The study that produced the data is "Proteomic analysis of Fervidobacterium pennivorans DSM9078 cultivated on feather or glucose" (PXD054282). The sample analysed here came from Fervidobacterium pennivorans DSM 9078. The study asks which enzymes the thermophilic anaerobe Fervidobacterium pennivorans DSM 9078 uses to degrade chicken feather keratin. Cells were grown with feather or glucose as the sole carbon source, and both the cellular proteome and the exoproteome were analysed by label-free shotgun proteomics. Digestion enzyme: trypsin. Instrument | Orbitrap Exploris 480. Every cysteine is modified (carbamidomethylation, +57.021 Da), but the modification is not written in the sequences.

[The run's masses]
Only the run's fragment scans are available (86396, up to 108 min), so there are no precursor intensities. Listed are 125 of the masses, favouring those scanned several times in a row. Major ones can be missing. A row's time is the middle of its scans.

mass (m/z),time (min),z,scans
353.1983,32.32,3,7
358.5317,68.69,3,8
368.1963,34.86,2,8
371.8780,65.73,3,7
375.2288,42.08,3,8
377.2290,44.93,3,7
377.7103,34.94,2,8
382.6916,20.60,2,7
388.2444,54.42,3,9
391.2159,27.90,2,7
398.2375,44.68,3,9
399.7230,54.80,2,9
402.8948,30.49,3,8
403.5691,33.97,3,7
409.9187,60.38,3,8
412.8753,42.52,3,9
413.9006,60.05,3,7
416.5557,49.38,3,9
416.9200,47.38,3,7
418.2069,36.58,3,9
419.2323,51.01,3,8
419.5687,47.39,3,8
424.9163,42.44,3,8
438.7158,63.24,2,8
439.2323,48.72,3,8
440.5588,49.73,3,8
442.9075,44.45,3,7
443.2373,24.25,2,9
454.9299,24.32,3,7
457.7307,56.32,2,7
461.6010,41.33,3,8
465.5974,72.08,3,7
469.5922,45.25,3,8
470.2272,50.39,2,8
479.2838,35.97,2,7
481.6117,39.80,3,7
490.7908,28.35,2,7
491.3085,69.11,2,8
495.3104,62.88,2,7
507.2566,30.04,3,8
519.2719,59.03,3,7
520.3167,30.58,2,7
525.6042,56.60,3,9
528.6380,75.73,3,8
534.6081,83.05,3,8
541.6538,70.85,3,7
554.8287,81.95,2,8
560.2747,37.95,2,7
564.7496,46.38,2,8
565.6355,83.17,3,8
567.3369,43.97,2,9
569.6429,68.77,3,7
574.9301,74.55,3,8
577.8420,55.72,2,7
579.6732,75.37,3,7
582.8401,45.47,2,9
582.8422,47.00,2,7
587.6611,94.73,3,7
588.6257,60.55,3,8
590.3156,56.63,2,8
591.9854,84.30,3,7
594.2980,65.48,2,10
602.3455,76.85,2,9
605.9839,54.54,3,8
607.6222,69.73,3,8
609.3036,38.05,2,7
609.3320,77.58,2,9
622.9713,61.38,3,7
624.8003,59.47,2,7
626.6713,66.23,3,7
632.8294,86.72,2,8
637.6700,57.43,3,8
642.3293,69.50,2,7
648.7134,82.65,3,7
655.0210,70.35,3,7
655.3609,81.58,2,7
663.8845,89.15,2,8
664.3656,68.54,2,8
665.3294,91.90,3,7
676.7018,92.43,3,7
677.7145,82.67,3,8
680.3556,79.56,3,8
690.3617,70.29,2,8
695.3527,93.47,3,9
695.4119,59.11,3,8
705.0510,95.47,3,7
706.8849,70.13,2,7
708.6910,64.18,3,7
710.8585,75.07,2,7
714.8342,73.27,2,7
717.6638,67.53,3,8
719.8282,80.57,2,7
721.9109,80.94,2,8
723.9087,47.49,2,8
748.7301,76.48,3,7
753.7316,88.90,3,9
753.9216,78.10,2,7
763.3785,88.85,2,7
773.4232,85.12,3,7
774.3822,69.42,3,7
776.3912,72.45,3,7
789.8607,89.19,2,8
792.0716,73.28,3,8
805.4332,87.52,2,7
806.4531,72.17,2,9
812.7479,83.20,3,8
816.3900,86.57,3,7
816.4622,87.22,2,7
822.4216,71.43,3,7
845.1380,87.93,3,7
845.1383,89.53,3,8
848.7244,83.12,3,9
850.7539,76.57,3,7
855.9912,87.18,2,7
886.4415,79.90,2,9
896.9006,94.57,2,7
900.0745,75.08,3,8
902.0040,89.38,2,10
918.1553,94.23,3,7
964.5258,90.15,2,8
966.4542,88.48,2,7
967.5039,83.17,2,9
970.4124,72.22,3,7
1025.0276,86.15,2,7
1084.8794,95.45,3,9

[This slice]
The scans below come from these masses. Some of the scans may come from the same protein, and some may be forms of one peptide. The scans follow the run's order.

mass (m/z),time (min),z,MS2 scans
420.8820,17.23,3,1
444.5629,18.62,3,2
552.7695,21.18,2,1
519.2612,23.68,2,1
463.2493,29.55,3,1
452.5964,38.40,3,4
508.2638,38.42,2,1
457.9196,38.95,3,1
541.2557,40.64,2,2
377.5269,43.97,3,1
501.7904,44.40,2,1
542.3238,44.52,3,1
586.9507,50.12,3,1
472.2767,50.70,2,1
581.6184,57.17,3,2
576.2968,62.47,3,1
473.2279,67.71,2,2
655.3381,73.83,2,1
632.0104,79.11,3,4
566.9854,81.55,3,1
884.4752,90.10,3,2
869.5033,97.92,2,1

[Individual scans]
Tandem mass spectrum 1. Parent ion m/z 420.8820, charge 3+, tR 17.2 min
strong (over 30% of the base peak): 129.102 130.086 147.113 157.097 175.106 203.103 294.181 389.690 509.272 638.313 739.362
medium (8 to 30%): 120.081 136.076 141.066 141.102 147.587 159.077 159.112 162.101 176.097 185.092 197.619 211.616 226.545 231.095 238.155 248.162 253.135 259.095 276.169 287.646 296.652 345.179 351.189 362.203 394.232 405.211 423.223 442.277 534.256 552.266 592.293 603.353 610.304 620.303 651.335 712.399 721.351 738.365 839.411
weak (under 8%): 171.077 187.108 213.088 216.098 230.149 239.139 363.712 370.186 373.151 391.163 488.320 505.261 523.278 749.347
Suggested sequence: RHGATSVEEFK, 0.99
Protein: Glutamate--tRNA ligase (gltX, H9UAR2)
Ions assigned:
- 130.086: y1-17
- 203.103: b4-17(2+)
- 129.102: y1-18
- 147.113: y1
- 294.181: y2
- 120.081: immonium F
- 176.097: b3(2+)
- 552.266: y4
- 147.587: b2(2+)
- 211.616: b4(2+)
- 253.135: b5-18(2+)
- 738.365: y6
- 351.189: b3
- 610.304: b6
- 592.293: b6-18
- 296.652: b6-18(2+)
- 651.335: y5
- 276.169: y2-18
- 534.256: y4-18
- 423.223: y3
- 405.211: y3-18
- 839.411: y7
- 505.261: b5-18
- 523.278: b5
Another precursor seems to contribute: TTEFNTK (2+, m/z 420.71): y2 248.162, y3 362.203, y4 509.272, y5 638.313, y6 739.362

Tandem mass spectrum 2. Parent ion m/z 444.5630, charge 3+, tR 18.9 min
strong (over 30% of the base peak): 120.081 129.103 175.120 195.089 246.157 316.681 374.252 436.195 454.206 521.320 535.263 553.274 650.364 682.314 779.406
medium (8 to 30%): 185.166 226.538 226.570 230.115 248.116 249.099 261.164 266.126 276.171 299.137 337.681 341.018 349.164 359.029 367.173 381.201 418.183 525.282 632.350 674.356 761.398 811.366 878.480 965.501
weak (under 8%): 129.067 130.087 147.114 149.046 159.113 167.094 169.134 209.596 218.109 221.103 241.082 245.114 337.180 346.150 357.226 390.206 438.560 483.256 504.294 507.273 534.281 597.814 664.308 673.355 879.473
Suggested sequence: HGATSVEEFKAR, 0.99
Protein: Glutamate--tRNA ligase (gltX, H9UAR2)
Ions assigned:
- 779.406: y6
- 650.364: y5
- 521.320: y4
- 454.206: b5
- 436.195: b5-18
- 246.157: y2
- 120.081: immonium F
- 374.252: y3
- 175.120: y1
- 553.274: b6
- 535.263: b6-18
- 682.314: b7
- 195.089: b2
- 316.681: y5-18(2+)
- 261.164: y4(2+)
- 761.398: y6-18
- 381.201: y6-18(2+)
- 878.480: y7
- 349.164: b4-18
- 367.173: b4
- 266.126: b3
- 811.366: b8
- 632.350: y5-18
- 965.501: y8
- 525.282: a6
- 230.115: internal GAT
- 248.116: b3-18
- 276.171: internal FK
- 390.206: y6(2+)
- 129.067: internal GA
- 504.294: y4-17
- 483.256: y8(2+)
- 664.308: b7-18
- 597.814: y11(2+)
- 438.560: precursor-18(3+)
- 357.226: y3-17
- 167.094: a2

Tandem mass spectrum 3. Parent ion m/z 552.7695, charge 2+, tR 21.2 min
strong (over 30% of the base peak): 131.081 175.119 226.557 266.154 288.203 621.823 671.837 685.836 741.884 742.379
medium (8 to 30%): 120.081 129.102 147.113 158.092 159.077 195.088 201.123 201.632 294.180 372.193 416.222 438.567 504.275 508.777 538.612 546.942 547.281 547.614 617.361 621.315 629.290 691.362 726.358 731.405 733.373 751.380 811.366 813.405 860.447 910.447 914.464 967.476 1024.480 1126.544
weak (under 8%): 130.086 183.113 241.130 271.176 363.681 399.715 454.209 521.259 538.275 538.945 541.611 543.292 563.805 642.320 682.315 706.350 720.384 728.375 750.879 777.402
Against scan 1, the neutral mass is about 156.10 Da lighter. Shared peaks include scan 1's y1 and y2. Moved by the same mass: that scan's b3 to 195.088 (b2 here), b6 to 454.209 (b5 here).
Suggested sequence: HGATSVEEFK, 0.90
Protein: Glutamate--tRNA ligase (gltX, H9UAR2)
Ions assigned:
- 294.180: y2
- 120.081: immonium F
- 129.102: y1-18
- 147.113: y1
- 811.366: b8
- 967.476: y9
- 195.088: b2
- 910.447: y8
- 682.315: b7
- 130.086: y1-17
- 454.209: b5
Another precursor seems to contribute: SATRPERENLSEIR (3+, m/z 553.29): b2 159.077, y1 175.119, y2 288.203, b4 416.222, y4 504.275, y5 617.361, b6 642.320, y6 731.405, y7 860.447

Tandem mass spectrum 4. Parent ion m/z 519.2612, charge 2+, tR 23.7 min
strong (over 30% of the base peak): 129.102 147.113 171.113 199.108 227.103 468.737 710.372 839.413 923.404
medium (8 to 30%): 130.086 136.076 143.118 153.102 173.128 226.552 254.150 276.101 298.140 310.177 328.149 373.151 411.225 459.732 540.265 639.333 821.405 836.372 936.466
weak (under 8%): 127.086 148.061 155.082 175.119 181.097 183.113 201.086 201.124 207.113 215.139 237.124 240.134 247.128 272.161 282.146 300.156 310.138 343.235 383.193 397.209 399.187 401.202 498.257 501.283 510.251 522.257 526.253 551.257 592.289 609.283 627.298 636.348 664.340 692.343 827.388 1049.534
Suggested sequence: TPEAVETYK, 0.99
Protein: Glutamate--tRNA ligase (gltX, H9UAR2)
Ions assigned:
- 468.737: y8(2+)
- 839.413: y7
- 710.372: y6
- 129.102: y1-18
- 199.108: b2
- 171.113: a2
- 147.113: y1
- 227.103: internal PE
- 136.076: immonium Y
- 411.225: y3
- 639.333: y5
- 130.086: y1-17
- 540.265: y4
- 936.466: y8
- 310.177: y2
- 821.405: y7-18
- 298.140: internal PEA
- 459.732: y8-18(2+)
- 328.149: b3
- 526.253: internal PEAVE
- 627.298: b6
- 399.187: b4
- 609.283: b6-18
- 310.138: b3-18
- 397.209: internal PEAV
- 181.097: b2-18
- 522.257: y4-18
- 510.251: precursor-18(2+)
- 201.086: internal EA
- 300.156: a3
- 401.202: internal AVET
- 498.257: b5

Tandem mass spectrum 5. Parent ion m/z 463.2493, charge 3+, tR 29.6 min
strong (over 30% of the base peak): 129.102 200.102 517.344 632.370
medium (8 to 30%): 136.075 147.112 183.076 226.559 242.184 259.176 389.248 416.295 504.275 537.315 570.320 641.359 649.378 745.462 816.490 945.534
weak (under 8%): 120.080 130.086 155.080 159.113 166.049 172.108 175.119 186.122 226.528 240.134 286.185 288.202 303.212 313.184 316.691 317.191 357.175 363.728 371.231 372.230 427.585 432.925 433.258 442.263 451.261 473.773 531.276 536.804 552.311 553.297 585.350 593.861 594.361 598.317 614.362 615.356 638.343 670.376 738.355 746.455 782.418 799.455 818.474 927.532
Suggested sequence: LKGKDFYM(ox)TLR, 0.80
Protein: Glutamate--tRNA ligase (gltX, H9UAR2), if the peptide is right
Ions assigned:
- 136.075: immonium Y
- 242.184: b2
- 389.248: y3
- 175.119: y1
- 120.080: immonium F
- 782.418: y6-64
- 372.230: y3-17
- 288.202: y2
- 598.317: b10-18(2+)
- 186.122: y3-18(2+)
Another precursor seems to contribute: AQLKEAIDTIRK (3+, m/z 462.61): y1 147.112, b2 200.102, y2 303.212, y3 416.295, y4 517.344, y5 632.370, b6 641.359, y6 745.462, y7 816.490, y8 945.534

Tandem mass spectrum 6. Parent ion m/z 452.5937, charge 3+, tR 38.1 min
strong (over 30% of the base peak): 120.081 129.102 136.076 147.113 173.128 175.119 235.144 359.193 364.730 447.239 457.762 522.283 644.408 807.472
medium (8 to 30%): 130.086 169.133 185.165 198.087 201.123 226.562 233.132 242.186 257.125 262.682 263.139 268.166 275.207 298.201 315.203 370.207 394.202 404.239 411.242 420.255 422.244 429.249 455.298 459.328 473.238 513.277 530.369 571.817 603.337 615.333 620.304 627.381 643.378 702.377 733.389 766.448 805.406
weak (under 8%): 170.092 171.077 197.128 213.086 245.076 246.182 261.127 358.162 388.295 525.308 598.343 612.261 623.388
Suggested sequence: LVKNPAIFNPDK, 0.99
Protein: Glutamate--tRNA ligase (gltX, H9UAR2)
Ions assigned:
- 129.102: y1-18
- 147.113: y1
- 359.193: y3
- 120.081: immonium F
- 455.298: b4
- 268.166: b5-17(2+)
- 130.086: y1-17
- 733.389: y6
- 620.304: y5
- 185.165: a2
- 473.238: y4
- 394.202: y7-17(2+)
- 623.388: b6

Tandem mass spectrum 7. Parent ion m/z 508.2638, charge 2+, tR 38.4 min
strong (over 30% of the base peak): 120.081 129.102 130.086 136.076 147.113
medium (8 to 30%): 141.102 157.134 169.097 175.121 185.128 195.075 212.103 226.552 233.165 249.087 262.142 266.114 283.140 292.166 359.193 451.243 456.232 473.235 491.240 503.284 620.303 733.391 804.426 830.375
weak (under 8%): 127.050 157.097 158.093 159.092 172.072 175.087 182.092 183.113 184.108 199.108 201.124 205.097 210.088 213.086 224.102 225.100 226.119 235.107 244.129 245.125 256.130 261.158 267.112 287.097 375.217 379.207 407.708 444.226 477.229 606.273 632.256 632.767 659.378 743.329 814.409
Relative to scan 6, this peptide measures about 340.25 Da lighter. Shared peaks include that scan's y1, y3, y4, y5 and y6. Moved by the same mass: that scan's b6 to 283.140 (b3 here).
Suggested sequence: NPAIFNPDK, 0.99
Protein: Glutamate--tRNA ligase (gltX, H9UAR2)
Ions assigned:
- 129.102: y1-18
- 120.081: immonium F
- 147.113: y1
- 130.086: y1-17
- 359.193: y3
- 620.303: y5
- 233.165: internal IF-28
- 212.103: b2
- 733.391: y6
- 157.134: internal AI-28
- 804.426: y7
- 262.142: y2
- 169.097: internal PA
- 473.235: y4
- 283.140: b3
- 141.102: internal PA-28
- 185.128: internal AI
- 451.243: y8(2+)
- 266.114: b3-17
- 195.075: b2-17
- 261.158: internal IF
- 184.108: a2
- 213.086: internal PD
- 244.129: y2-18

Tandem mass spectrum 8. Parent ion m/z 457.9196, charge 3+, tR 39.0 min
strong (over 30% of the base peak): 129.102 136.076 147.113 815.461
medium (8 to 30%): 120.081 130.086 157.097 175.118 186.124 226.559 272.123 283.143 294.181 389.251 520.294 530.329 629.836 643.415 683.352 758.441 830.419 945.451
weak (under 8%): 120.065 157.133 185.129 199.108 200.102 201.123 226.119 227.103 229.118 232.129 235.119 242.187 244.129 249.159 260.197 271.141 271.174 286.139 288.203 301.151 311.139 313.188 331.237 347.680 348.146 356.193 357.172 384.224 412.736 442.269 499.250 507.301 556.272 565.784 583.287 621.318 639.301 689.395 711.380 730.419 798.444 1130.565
Suggested sequence: LKGKDFYMTLR, 0.99
Protein: Glutamate--tRNA ligase (gltX, H9UAR2)
Ions assigned:
- 136.076: immonium Y
- 520.294: y4
- 945.451: y7
- 389.251: y3
- 120.081: immonium F
- 629.836: y10(2+)
- 683.352: y5
- 175.118: y1
- 830.419: y6
- 186.124: y3-18(2+)
- 565.784: y9(2+)
- 1130.565: y9
- 288.203: y2
- 301.151: internal GKD
- 621.318: y10-17(2+)
- 242.187: b2
- 271.174: y2-17
- 689.395: b6
Another precursor seems to contribute: VGDLAQAIK (2+, m/z 457.77): y1 147.113, b2 157.097, y2 260.197, b3 272.123, y3 331.237, y5 530.329, y6 643.415, y7 758.441, y8 815.461

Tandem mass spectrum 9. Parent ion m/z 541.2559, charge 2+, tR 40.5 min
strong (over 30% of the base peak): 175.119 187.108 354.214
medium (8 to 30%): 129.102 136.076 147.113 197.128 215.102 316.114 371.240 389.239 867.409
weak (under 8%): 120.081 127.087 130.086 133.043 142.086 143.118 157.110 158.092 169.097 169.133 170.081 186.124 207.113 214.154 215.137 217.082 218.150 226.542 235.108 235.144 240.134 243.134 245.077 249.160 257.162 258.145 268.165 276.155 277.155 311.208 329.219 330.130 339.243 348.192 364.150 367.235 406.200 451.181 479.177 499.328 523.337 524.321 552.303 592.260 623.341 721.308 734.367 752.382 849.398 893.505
Suggested sequence: DVDEAYLEK, 0.99
Protein: Glutamate--tRNA ligase (gltX, H9UAR2)
Ions assigned:
- 187.108: a2
- 867.409: y7
- 316.114: internal DEA
- 129.102: y1-18
- 215.102: b2
- 389.239: y3
- 147.113: y1
- 136.076: immonium Y
- 623.341: y5
- 245.077: internal DE
- 479.177: internal DEAY
- 276.155: y2
- 258.145: y2-18
- 752.382: y6
- 552.303: y4
- 130.086: y1-17
- 277.155: internal YL
- 207.113: internal AY-28
- 235.108: internal AY
- 217.082: internal DE-28
- 330.130: b3
- 734.367: y6-18
- 364.150: internal EAY
- 243.134: internal LE
- 849.398: y7-18
- 249.160: internal YL-28
- 215.137: internal LE-28
- 406.200: internal YLE
- 348.192: internal AYL

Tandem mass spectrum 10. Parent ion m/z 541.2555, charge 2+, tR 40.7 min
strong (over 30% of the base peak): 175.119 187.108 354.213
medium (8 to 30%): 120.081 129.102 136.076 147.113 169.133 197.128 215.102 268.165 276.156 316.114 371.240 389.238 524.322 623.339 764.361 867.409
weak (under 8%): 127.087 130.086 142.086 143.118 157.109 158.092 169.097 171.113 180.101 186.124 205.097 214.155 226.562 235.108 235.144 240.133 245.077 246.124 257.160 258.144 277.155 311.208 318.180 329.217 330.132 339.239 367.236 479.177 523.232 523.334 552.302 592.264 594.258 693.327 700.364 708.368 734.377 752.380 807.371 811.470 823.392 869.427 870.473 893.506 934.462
Same precursor as scan 9 and at about the same time. Shared peaks include scan 9's b3, y1, y2, y3, y4, y5, y6 and y7.
Suggested sequence: DVDEAYLEK, 0.99
Protein: Glutamate--tRNA ligase (gltX, H9UAR2)
Ions assigned:
- 187.108: a2
- 867.409: y7
- 129.102: y1-18
- 316.114: internal DEA
- 215.102: b2
- 136.076: immonium Y
- 147.113: y1
- 389.238: y3
- 276.156: y2
- 623.339: y5
- 479.177: internal DEAY
- 258.144: y2-18
- 552.302: y4
- 130.086: y1-17
- 752.380: y6
- 330.132: b3
- 734.377: y6-18
Another precursor seems to contribute: FGIAVM(ox)EGNK (2+, m/z 541.27): b2 205.097, b3 318.180, y5 594.258, y6 693.327, b7 764.361, y9 934.462

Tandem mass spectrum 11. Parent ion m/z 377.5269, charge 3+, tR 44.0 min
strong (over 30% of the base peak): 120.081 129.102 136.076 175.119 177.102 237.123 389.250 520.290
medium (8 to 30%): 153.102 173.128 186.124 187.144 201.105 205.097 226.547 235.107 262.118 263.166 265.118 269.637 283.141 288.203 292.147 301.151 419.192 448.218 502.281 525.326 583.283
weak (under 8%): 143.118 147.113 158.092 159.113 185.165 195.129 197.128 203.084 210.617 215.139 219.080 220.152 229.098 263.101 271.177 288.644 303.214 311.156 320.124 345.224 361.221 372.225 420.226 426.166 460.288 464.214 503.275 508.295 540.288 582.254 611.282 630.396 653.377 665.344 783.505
Against scan 8, the neutral mass is about 241.18 Da lighter. The peaks in common include that scan's y1, y2, y3 and y4. Moved by the same mass: that scan's b6 to 448.218 (b4 here).
Suggested sequence: GKDFYMTLR, 0.99
Protein: Glutamate--tRNA ligase (gltX, H9UAR2)
Ions assigned:
- 136.076: immonium Y
- 389.250: y3
- 120.081: immonium F
- 175.119: y1
- 520.290: y4
- 288.203: y2
- 502.281: y4-18
- 186.124: b2
- 187.144: internal TL-28
- 235.107: internal DF-28
- 448.218: b4
- 301.151: b3
- 283.141: b3-18
- 583.283: a5
- 158.092: y1-17
- 611.282: b5
- 271.177: y2-17
- 420.226: a4
- 263.101: internal DF
- 215.139: internal TL
- 665.344: y5-18
- 197.128: internal TL-18
- 426.166: internal DFY
- 372.225: y3-17
- 195.129: y3(2+)

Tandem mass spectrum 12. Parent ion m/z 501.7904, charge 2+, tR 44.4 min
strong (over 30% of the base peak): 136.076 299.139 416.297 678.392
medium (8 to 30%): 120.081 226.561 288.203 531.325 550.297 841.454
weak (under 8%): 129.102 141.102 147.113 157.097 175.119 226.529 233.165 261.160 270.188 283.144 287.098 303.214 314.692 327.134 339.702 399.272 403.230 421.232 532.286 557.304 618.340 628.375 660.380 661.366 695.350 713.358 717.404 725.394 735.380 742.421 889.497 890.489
Suggested sequence: IFNPDKLR, 0.99
Protein: Glutamate--tRNA ligase (gltX, H9UAR2)
Ions assigned:
- 416.297: y3
- 531.325: y4
- 288.203: y2
- 120.081: immonium F
- 628.375: y5
- 742.421: y6
- 233.165: a2
- 175.119: y1
- 889.497: y7
- 314.692: y5(2+)
- 261.160: b2
- 399.272: y3-17
- 725.394: y6-17

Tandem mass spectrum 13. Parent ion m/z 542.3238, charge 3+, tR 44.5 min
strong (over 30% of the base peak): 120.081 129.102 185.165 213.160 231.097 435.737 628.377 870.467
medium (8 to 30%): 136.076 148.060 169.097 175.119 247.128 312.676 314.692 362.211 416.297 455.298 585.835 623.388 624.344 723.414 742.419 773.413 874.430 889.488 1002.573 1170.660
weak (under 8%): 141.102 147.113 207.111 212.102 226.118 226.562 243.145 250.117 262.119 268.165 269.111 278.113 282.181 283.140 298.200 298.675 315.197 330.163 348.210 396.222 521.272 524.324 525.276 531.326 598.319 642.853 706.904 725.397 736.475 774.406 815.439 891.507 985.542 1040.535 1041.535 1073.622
Compared with scan 6, the neutral mass is about 269.19 Da heavier. Shared peaks include that scan's b4 and b6. Shifted by that mass: scan 6's y1 to 416.297 (y3 here), y3 to 628.377 (y5 here), y4 to 742.419 (y6 here), y5 to 889.488 (y7 here), y6 to 1002.573 (y8 here).
Suggested sequence: LVKNPAIFNPDKLR, 0.99
Protein: Glutamate--tRNA ligase (gltX, H9UAR2)
Ions assigned:
- 185.165: a2
- 120.081: immonium F
- 213.160: b2
- 628.377: y5
- 889.488: y7
- 585.835: y10(2+)
- 742.419: y6
- 416.297: y3
- 1170.660: y10
- 1002.573: y8
- 314.692: y5(2+)
- 175.119: y1
- 455.298: b4
- 169.097: internal PA
- 623.388: b6
- 725.397: y6-17
- 531.326: y4
- 706.904: y12(2+)
- 642.853: y11(2+)
- 212.102: internal NP
- 736.475: b7
- 283.140: internal NPA
- 282.181: internal PAI
- 243.145: internal KN
- 268.165: b5-17(2+)
- 262.119: internal FN
- 141.102: internal PA-28
- 396.222: internal NPAI
- 985.542: y8-17

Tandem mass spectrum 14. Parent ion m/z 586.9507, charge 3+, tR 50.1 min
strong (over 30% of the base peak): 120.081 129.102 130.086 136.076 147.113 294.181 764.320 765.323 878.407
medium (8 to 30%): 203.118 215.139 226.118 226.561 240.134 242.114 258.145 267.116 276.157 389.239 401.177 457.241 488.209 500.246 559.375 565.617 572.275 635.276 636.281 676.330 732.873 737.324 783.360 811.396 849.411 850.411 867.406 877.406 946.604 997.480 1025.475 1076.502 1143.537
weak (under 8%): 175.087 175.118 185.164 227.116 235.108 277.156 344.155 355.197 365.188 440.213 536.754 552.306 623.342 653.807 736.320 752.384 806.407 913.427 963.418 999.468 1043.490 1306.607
Compared with scan 9, this peptide measures about 677.33 Da heavier. The peaks in common include scan 9's y1, y2, y3, y4, y5, y6 and y7.
Suggested sequence: M(ox)FINRDVDEAYLEK, 0.99
Protein: Glutamate--tRNA ligase (gltX, H9UAR2)
Ions assigned:
- 129.102: y1-18
- 147.113: y1
- 120.081: immonium F
- 130.086: y1-17
- 136.076: immonium Y
- 267.116: a2
- 258.145: y2-18
- 732.873: y12(2+)
- 565.617: precursor-64(3+)
- 276.157: y2
- 676.330: y11(2+)
- 389.239: y3
- 849.411: y7-18
- 867.406: y7
- 623.342: y5
- 752.384: y6
- 806.407: y13(2+)
- 552.306: y4
- 1306.607: b11-64
Another precursor seems to contribute: SREDFEIFK (2+, m/z 585.79): y2 294.181, b4 488.209, b5 635.276, b6 764.320, b7 877.406

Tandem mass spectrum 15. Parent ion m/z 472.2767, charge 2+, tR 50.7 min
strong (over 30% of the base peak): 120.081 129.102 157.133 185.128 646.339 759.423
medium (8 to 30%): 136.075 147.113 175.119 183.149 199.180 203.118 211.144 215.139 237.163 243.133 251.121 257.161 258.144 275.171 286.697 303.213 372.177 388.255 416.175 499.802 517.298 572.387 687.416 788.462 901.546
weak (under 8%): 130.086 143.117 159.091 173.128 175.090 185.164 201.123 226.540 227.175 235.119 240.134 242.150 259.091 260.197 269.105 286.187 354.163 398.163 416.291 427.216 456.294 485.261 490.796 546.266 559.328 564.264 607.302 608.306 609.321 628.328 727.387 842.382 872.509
Suggested sequence: ALLEELQK, 0.99
Protein: Glutamate--tRNA ligase (gltX, H9UAR2)
Ions assigned:
- 157.133: a2
- 759.423: y6
- 185.128: b2
- 129.102: y1-18
- 646.339: y5
- 372.177: internal LEE
- 517.298: y4
- 258.144: y2-17
- 147.113: y1
- 275.171: y2
- 388.255: y3
- 257.161: y2-18
- 130.086: y1-17
- 485.261: internal LLEE
- 628.328: y5-18
- 354.163: internal LEE-18
- 872.509: y7

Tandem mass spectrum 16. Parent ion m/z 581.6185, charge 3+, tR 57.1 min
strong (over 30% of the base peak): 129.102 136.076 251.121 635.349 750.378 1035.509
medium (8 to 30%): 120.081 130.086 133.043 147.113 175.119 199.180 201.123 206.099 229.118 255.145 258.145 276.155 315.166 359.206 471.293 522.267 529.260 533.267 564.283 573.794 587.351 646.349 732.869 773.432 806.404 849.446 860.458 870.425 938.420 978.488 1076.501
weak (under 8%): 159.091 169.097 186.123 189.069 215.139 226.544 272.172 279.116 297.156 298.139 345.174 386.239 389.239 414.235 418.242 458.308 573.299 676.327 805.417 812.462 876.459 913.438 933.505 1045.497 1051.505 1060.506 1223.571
Compared with scan 14, this peptide measures about 16.00 Da lighter. Shared peaks include that scan's y1, y2, y3, y11(2+), y12(2+) and y13(2+).
Suggested sequence: MFINRDVDEAYLEK, 0.90
Protein: Glutamate--tRNA ligase (gltX, H9UAR2)
Ions assigned:
- 129.102: y1-18
- 136.076: immonium Y
- 251.121: a2
- 147.113: y1
- 120.081: immonium F
- 732.869: y12(2+)
- 806.404: y13(2+)
- 258.145: y2-18
- 130.086: y1-17
- 276.155: y2
- 279.116: b2
- 389.239: y3
- 676.327: y11(2+)

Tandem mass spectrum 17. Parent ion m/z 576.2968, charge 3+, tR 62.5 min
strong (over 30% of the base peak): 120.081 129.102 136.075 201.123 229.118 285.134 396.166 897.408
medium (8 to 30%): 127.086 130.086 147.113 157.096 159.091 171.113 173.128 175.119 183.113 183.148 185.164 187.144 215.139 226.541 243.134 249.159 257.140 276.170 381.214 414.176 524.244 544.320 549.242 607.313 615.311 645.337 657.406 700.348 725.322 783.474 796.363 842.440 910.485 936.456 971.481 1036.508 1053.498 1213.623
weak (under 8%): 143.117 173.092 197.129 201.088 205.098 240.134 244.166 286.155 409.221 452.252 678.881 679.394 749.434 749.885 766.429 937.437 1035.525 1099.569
Suggested sequence: VEVWNKENIYASFK, 0.99
Protein: Glutamate--tRNA ligase (gltX, H9UAR2)
Ions assigned:
- 129.102: y1-18
- 120.081: immonium F
- 136.075: immonium Y
- 201.123: a2
- 229.118: b2
- 159.091: immonium W
- 147.113: y1
- 971.481: y8
- 615.311: y5
- 700.348: y11(2+)
- 276.170: y2-18
- 130.086: y1-17
- 1213.623: y10
- 381.214: y3
- 842.440: y7
- 607.313: y10(2+)
- 1099.569: y9
- 749.885: y12(2+)
- 452.252: y4

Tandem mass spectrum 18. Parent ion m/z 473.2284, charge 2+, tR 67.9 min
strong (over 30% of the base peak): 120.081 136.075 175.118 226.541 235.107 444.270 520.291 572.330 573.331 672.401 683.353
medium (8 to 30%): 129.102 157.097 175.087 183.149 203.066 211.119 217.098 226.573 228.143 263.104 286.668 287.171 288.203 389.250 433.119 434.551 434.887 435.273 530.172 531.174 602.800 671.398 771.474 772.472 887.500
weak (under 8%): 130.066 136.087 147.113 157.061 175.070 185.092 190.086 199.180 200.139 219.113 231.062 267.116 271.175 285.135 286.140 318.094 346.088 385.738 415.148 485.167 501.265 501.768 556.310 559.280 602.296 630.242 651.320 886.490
Compared with scan 11, this peptide measures about 185.12 Da lighter. Shared peaks include that scan's y1, y2, y3 and y4. Shifted by that mass: that scan's b4 to 263.104 (b2 here).
Suggested sequence: DFYMTLR, 0.95
Protein: Glutamate--tRNA ligase (gltX, H9UAR2)
Ions assigned:
- 235.107: a2
- 683.353: y5
- 136.075: immonium Y
- 520.291: y4
- 120.081: immonium F
- 175.118: y1
- 389.250: y3
- 263.104: b2
- 288.203: y2
- 271.175: y2-17

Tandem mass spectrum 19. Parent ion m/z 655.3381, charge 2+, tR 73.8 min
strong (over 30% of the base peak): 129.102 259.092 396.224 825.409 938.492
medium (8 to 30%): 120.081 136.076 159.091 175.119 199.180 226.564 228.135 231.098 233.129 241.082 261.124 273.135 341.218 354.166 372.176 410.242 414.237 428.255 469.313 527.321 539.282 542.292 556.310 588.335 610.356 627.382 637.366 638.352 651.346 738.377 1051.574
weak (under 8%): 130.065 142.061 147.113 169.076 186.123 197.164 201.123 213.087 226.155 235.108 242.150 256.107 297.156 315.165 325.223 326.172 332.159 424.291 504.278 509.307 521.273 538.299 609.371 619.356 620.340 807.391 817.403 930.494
Suggested sequence: EELISSFSLER, 0.99
Protein: Glutamate--tRNA ligase (gltX, H9UAR2)
Ions assigned:
- 825.409: y7
- 259.092: b2
- 938.492: y8
- 738.377: y6
- 231.098: a2
- 1051.574: y9
- 372.176: b3
- 175.119: y1
- 241.082: b2-18
- 120.081: immonium F
- 354.166: b3-18
- 651.346: y5
- 504.278: y4
- 807.391: y7-18

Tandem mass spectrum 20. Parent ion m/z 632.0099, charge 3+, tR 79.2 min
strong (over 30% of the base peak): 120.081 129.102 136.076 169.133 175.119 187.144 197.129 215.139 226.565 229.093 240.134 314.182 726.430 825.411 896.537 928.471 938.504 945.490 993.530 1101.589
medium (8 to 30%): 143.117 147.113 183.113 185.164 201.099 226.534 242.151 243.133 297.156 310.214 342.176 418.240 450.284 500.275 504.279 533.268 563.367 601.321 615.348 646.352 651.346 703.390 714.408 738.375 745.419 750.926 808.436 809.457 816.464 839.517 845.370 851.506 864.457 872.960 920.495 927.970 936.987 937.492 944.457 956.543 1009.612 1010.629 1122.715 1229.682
Compared with scan 19, this peptide measures about 584.35 Da heavier. Recurring here: that scan's y1, y4, y5, y6, y7 and y8. Moved by the same mass: scan 19's b3 to 956.543 (b8 here).
Suggested sequence: EILTKEELISSFSLER, 0.99
Protein: Glutamate--tRNA ligase (gltX, H9UAR2)
Ions assigned:
- 825.411: y7
- 215.139: a2
- 120.081: immonium F
- 175.119: y1
- 938.504: y8
- 504.279: y4
- 651.346: y5
- 738.375: y6
- 243.133: b2
- 956.543: b8
- 714.408: b6
- 920.495: y8-18
- 500.275: internal KEEL

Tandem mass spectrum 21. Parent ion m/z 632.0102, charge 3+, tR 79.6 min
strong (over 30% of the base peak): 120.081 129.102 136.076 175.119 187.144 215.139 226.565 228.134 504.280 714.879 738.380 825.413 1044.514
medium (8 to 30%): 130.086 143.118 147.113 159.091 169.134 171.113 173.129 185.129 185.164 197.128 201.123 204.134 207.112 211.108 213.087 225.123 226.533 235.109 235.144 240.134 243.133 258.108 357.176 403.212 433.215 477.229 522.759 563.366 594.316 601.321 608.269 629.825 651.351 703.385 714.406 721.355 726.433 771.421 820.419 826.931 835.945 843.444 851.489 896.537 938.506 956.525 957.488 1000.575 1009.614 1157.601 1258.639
Same precursor as scan 20 and at about the same time. The peaks in common include that scan's b6, b8, y1, y4, y5, y6, y7 and y8.
Suggested sequence: EILTKEELISSFSLER, 0.99
Protein: Glutamate--tRNA ligase (gltX, H9UAR2)
Ions assigned:
- 120.081: immonium F
- 825.413: y7
- 215.139: a2
- 175.119: y1
- 504.280: y4
- 738.380: y6
- 651.351: y5
- 938.506: y8
- 721.355: y6-17
- 243.133: b2
- 714.406: b6
- 843.444: b7
- 956.525: b8
- 225.123: b2-18

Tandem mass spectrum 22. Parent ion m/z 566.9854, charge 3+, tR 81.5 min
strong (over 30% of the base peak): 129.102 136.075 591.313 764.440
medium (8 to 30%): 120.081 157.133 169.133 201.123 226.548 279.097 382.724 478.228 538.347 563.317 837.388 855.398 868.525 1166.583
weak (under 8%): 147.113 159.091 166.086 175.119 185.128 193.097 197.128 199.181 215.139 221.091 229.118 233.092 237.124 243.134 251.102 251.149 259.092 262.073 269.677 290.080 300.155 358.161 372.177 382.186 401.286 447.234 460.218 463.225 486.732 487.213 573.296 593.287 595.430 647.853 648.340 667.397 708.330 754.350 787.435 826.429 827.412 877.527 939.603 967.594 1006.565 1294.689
Suggested sequence: none found

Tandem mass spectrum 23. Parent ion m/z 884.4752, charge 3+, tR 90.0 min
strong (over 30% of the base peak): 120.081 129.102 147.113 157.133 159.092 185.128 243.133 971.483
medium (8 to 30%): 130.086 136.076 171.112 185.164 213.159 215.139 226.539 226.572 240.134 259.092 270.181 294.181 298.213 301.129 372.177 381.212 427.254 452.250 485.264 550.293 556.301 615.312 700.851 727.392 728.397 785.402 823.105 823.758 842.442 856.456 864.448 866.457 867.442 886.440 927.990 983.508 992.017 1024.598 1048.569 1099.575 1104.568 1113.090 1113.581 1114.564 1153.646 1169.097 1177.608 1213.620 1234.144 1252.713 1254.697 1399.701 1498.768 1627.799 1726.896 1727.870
Against scan 17, the neutral mass is about 924.54 Da heavier. The peaks in common include scan 17's y1, y3, y4, y5, y7, y8, y9 and y10. Shifted by that mass: scan 17's b2 to 1153.646 (b10 here).
Suggested sequence: ALLEELQKVEVWNKENIYASFK, 0.99
Protein: Glutamate--tRNA ligase (gltX, H9UAR2)
Ions assigned:
- 157.133: a2
- 185.128: b2
- 129.102: y1-18
- 971.483: y8
- 159.092: immonium W
- 243.133: internal LE
- 120.081: immonium F
- 147.113: y1
- 1213.620: y10
- 615.312: y5
- 842.442: y7
- 381.212: y3
- 298.213: b3
- 1399.701: y11
- 1099.575: y9
- 1177.608: y19(2+)
- 372.177: internal LEE
- 1234.144: y20(2+)
- 556.301: b5
- 294.181: y2
- 1048.569: y17(2+)
- 1153.646: b10
- 136.076: immonium Y
- 215.139: internal LE-28
- 452.250: y4
- 785.402: y19(3+)
- 927.990: y15(2+)
- 1113.090: y18(2+)
- 1627.799: y13
- 130.086: y1-17
- 823.105: y20(3+)
- 1169.097: y19-17(2+)
- 983.508: y16-17(2+)
- 259.092: internal EE
- 1252.713: b11
- 1024.598: b9
- 1498.768: y12
- 728.397: y6
- 427.254: b4
- 992.017: y16(2+)
- 301.129: internal WN
- 1104.568: y18-17(2+)
- 550.293: y9(2+)

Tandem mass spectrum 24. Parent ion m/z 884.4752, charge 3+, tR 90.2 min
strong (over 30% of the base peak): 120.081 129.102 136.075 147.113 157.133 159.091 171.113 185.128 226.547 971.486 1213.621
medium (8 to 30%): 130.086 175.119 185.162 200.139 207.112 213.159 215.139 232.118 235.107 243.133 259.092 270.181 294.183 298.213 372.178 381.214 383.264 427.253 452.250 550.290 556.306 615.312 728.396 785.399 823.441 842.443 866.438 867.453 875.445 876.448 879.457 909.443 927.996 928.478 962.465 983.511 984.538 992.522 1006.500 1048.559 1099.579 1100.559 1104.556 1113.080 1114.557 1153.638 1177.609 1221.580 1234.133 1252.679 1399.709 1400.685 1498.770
The same precursor as scan 23 and at about the same time. The peaks in common include that scan's y10, y11, y12, y15(2+), y17(2+), y18(2+), y19(2+) and y20(2+).
Suggested sequence: ALLEELQKVEVWNKENIYASFK, 0.99
Protein: Glutamate--tRNA ligase (gltX, H9UAR2)
Ions assigned:
- 129.102: y1-18
- 157.133: a2
- 185.128: b2
- 120.081: immonium F
- 136.075: immonium Y
- 971.486: y8
- 147.113: y1
- 1213.621: y10
- 159.091: immonium W
- 243.133: internal LE
- 1399.709: y11
- 381.214: y3
- 842.443: y7
- 615.312: y5
- 294.183: y2
- 215.139: internal LE-28
- 298.213: b3
- 1177.609: y19(2+)
- 556.306: b5
- 1234.133: y20(2+)
- 1048.559: y17(2+)
- 983.511: y16-17(2+)
- 927.996: y15(2+)
- 1099.579: y9
- 1113.080: y18(2+)
- 372.178: internal LEE
- 1153.638: b10
- 452.250: y4
- 259.092: internal EE
- 207.112: internal YA-28
- 728.396: y6
- 130.086: y1-17
- 550.290: y9(2+)
- 235.107: internal YA
- 1104.556: y18-17(2+)
- 427.253: b4
- 1498.770: y12

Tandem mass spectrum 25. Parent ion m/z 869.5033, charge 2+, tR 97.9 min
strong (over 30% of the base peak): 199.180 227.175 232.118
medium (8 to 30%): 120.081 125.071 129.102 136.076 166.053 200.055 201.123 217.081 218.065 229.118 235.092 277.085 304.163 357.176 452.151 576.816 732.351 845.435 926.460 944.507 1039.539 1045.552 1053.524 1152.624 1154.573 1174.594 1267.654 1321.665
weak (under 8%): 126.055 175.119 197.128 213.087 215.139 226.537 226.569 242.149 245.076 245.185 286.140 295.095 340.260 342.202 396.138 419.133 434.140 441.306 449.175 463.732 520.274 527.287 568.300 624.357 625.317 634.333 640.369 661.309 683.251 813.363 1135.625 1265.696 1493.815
Suggested sequence: LILTGKNEGPELIDIL, 0.80
Protein: Glutamate--tRNA ligase (gltX, H9UAR2), if the peptide is right
Ions assigned:
- 199.180: a2
- 227.175: b2
- 1152.624: b11
- 576.816: b11(2+)
- 1493.815: b14
- 342.202: y3-18
- 340.260: b3
- 245.185: y2
- 1265.696: b12
- 568.300: b11-17(2+)
- 441.306: b4
- 624.357: b12-18(2+)

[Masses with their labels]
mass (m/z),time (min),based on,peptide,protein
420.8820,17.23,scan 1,RHGATSVEEFK,gltX
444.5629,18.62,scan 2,HGATSVEEFKAR,gltX
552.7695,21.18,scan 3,HGATSVEEFK,gltX
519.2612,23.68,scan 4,TPEAVETYK,gltX
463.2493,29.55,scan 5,LKGKDFYM(ox)TLR (uncertain),"gltX, if the peptide is right"
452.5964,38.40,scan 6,LVKNPAIFNPDK,gltX
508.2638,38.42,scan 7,NPAIFNPDK,gltX
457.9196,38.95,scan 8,LKGKDFYMTLR,gltX
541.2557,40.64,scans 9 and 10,DVDEAYLEK,gltX
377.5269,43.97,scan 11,GKDFYMTLR,gltX
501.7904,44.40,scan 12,IFNPDKLR,gltX
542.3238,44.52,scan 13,LVKNPAIFNPDKLR,gltX
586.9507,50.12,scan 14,M(ox)FINRDVDEAYLEK,gltX
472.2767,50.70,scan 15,ALLEELQK,gltX
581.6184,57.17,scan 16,MFINRDVDEAYLEK,gltX
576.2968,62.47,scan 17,VEVWNKENIYASFK,gltX
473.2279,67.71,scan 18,DFYMTLR,gltX
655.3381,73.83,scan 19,EELISSFSLER,gltX
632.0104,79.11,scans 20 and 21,EILTKEELISSFSLER,gltX
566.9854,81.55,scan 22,unassigned,-
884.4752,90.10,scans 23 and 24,ALLEELQKVEVWNKENIYASFK,gltX
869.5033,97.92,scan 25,LILTGKNEGPELIDIL (uncertain),"gltX, if the peptide is right"

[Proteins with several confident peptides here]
- Scans 1, 2, 3, 4, 6, 7, 8, 9, 10, 11, 12, 13, 14, 15, 16, 17, 18, 19, 20, 21, 23 and 24: 18 peptides of Glutamate--tRNA ligase (gltX, H9UAR2). These scans cover residues 259-271, 294-323, 344-357, 390-420 and 428-438 of its 472 residues. Scans 5 and 25 may belong here too.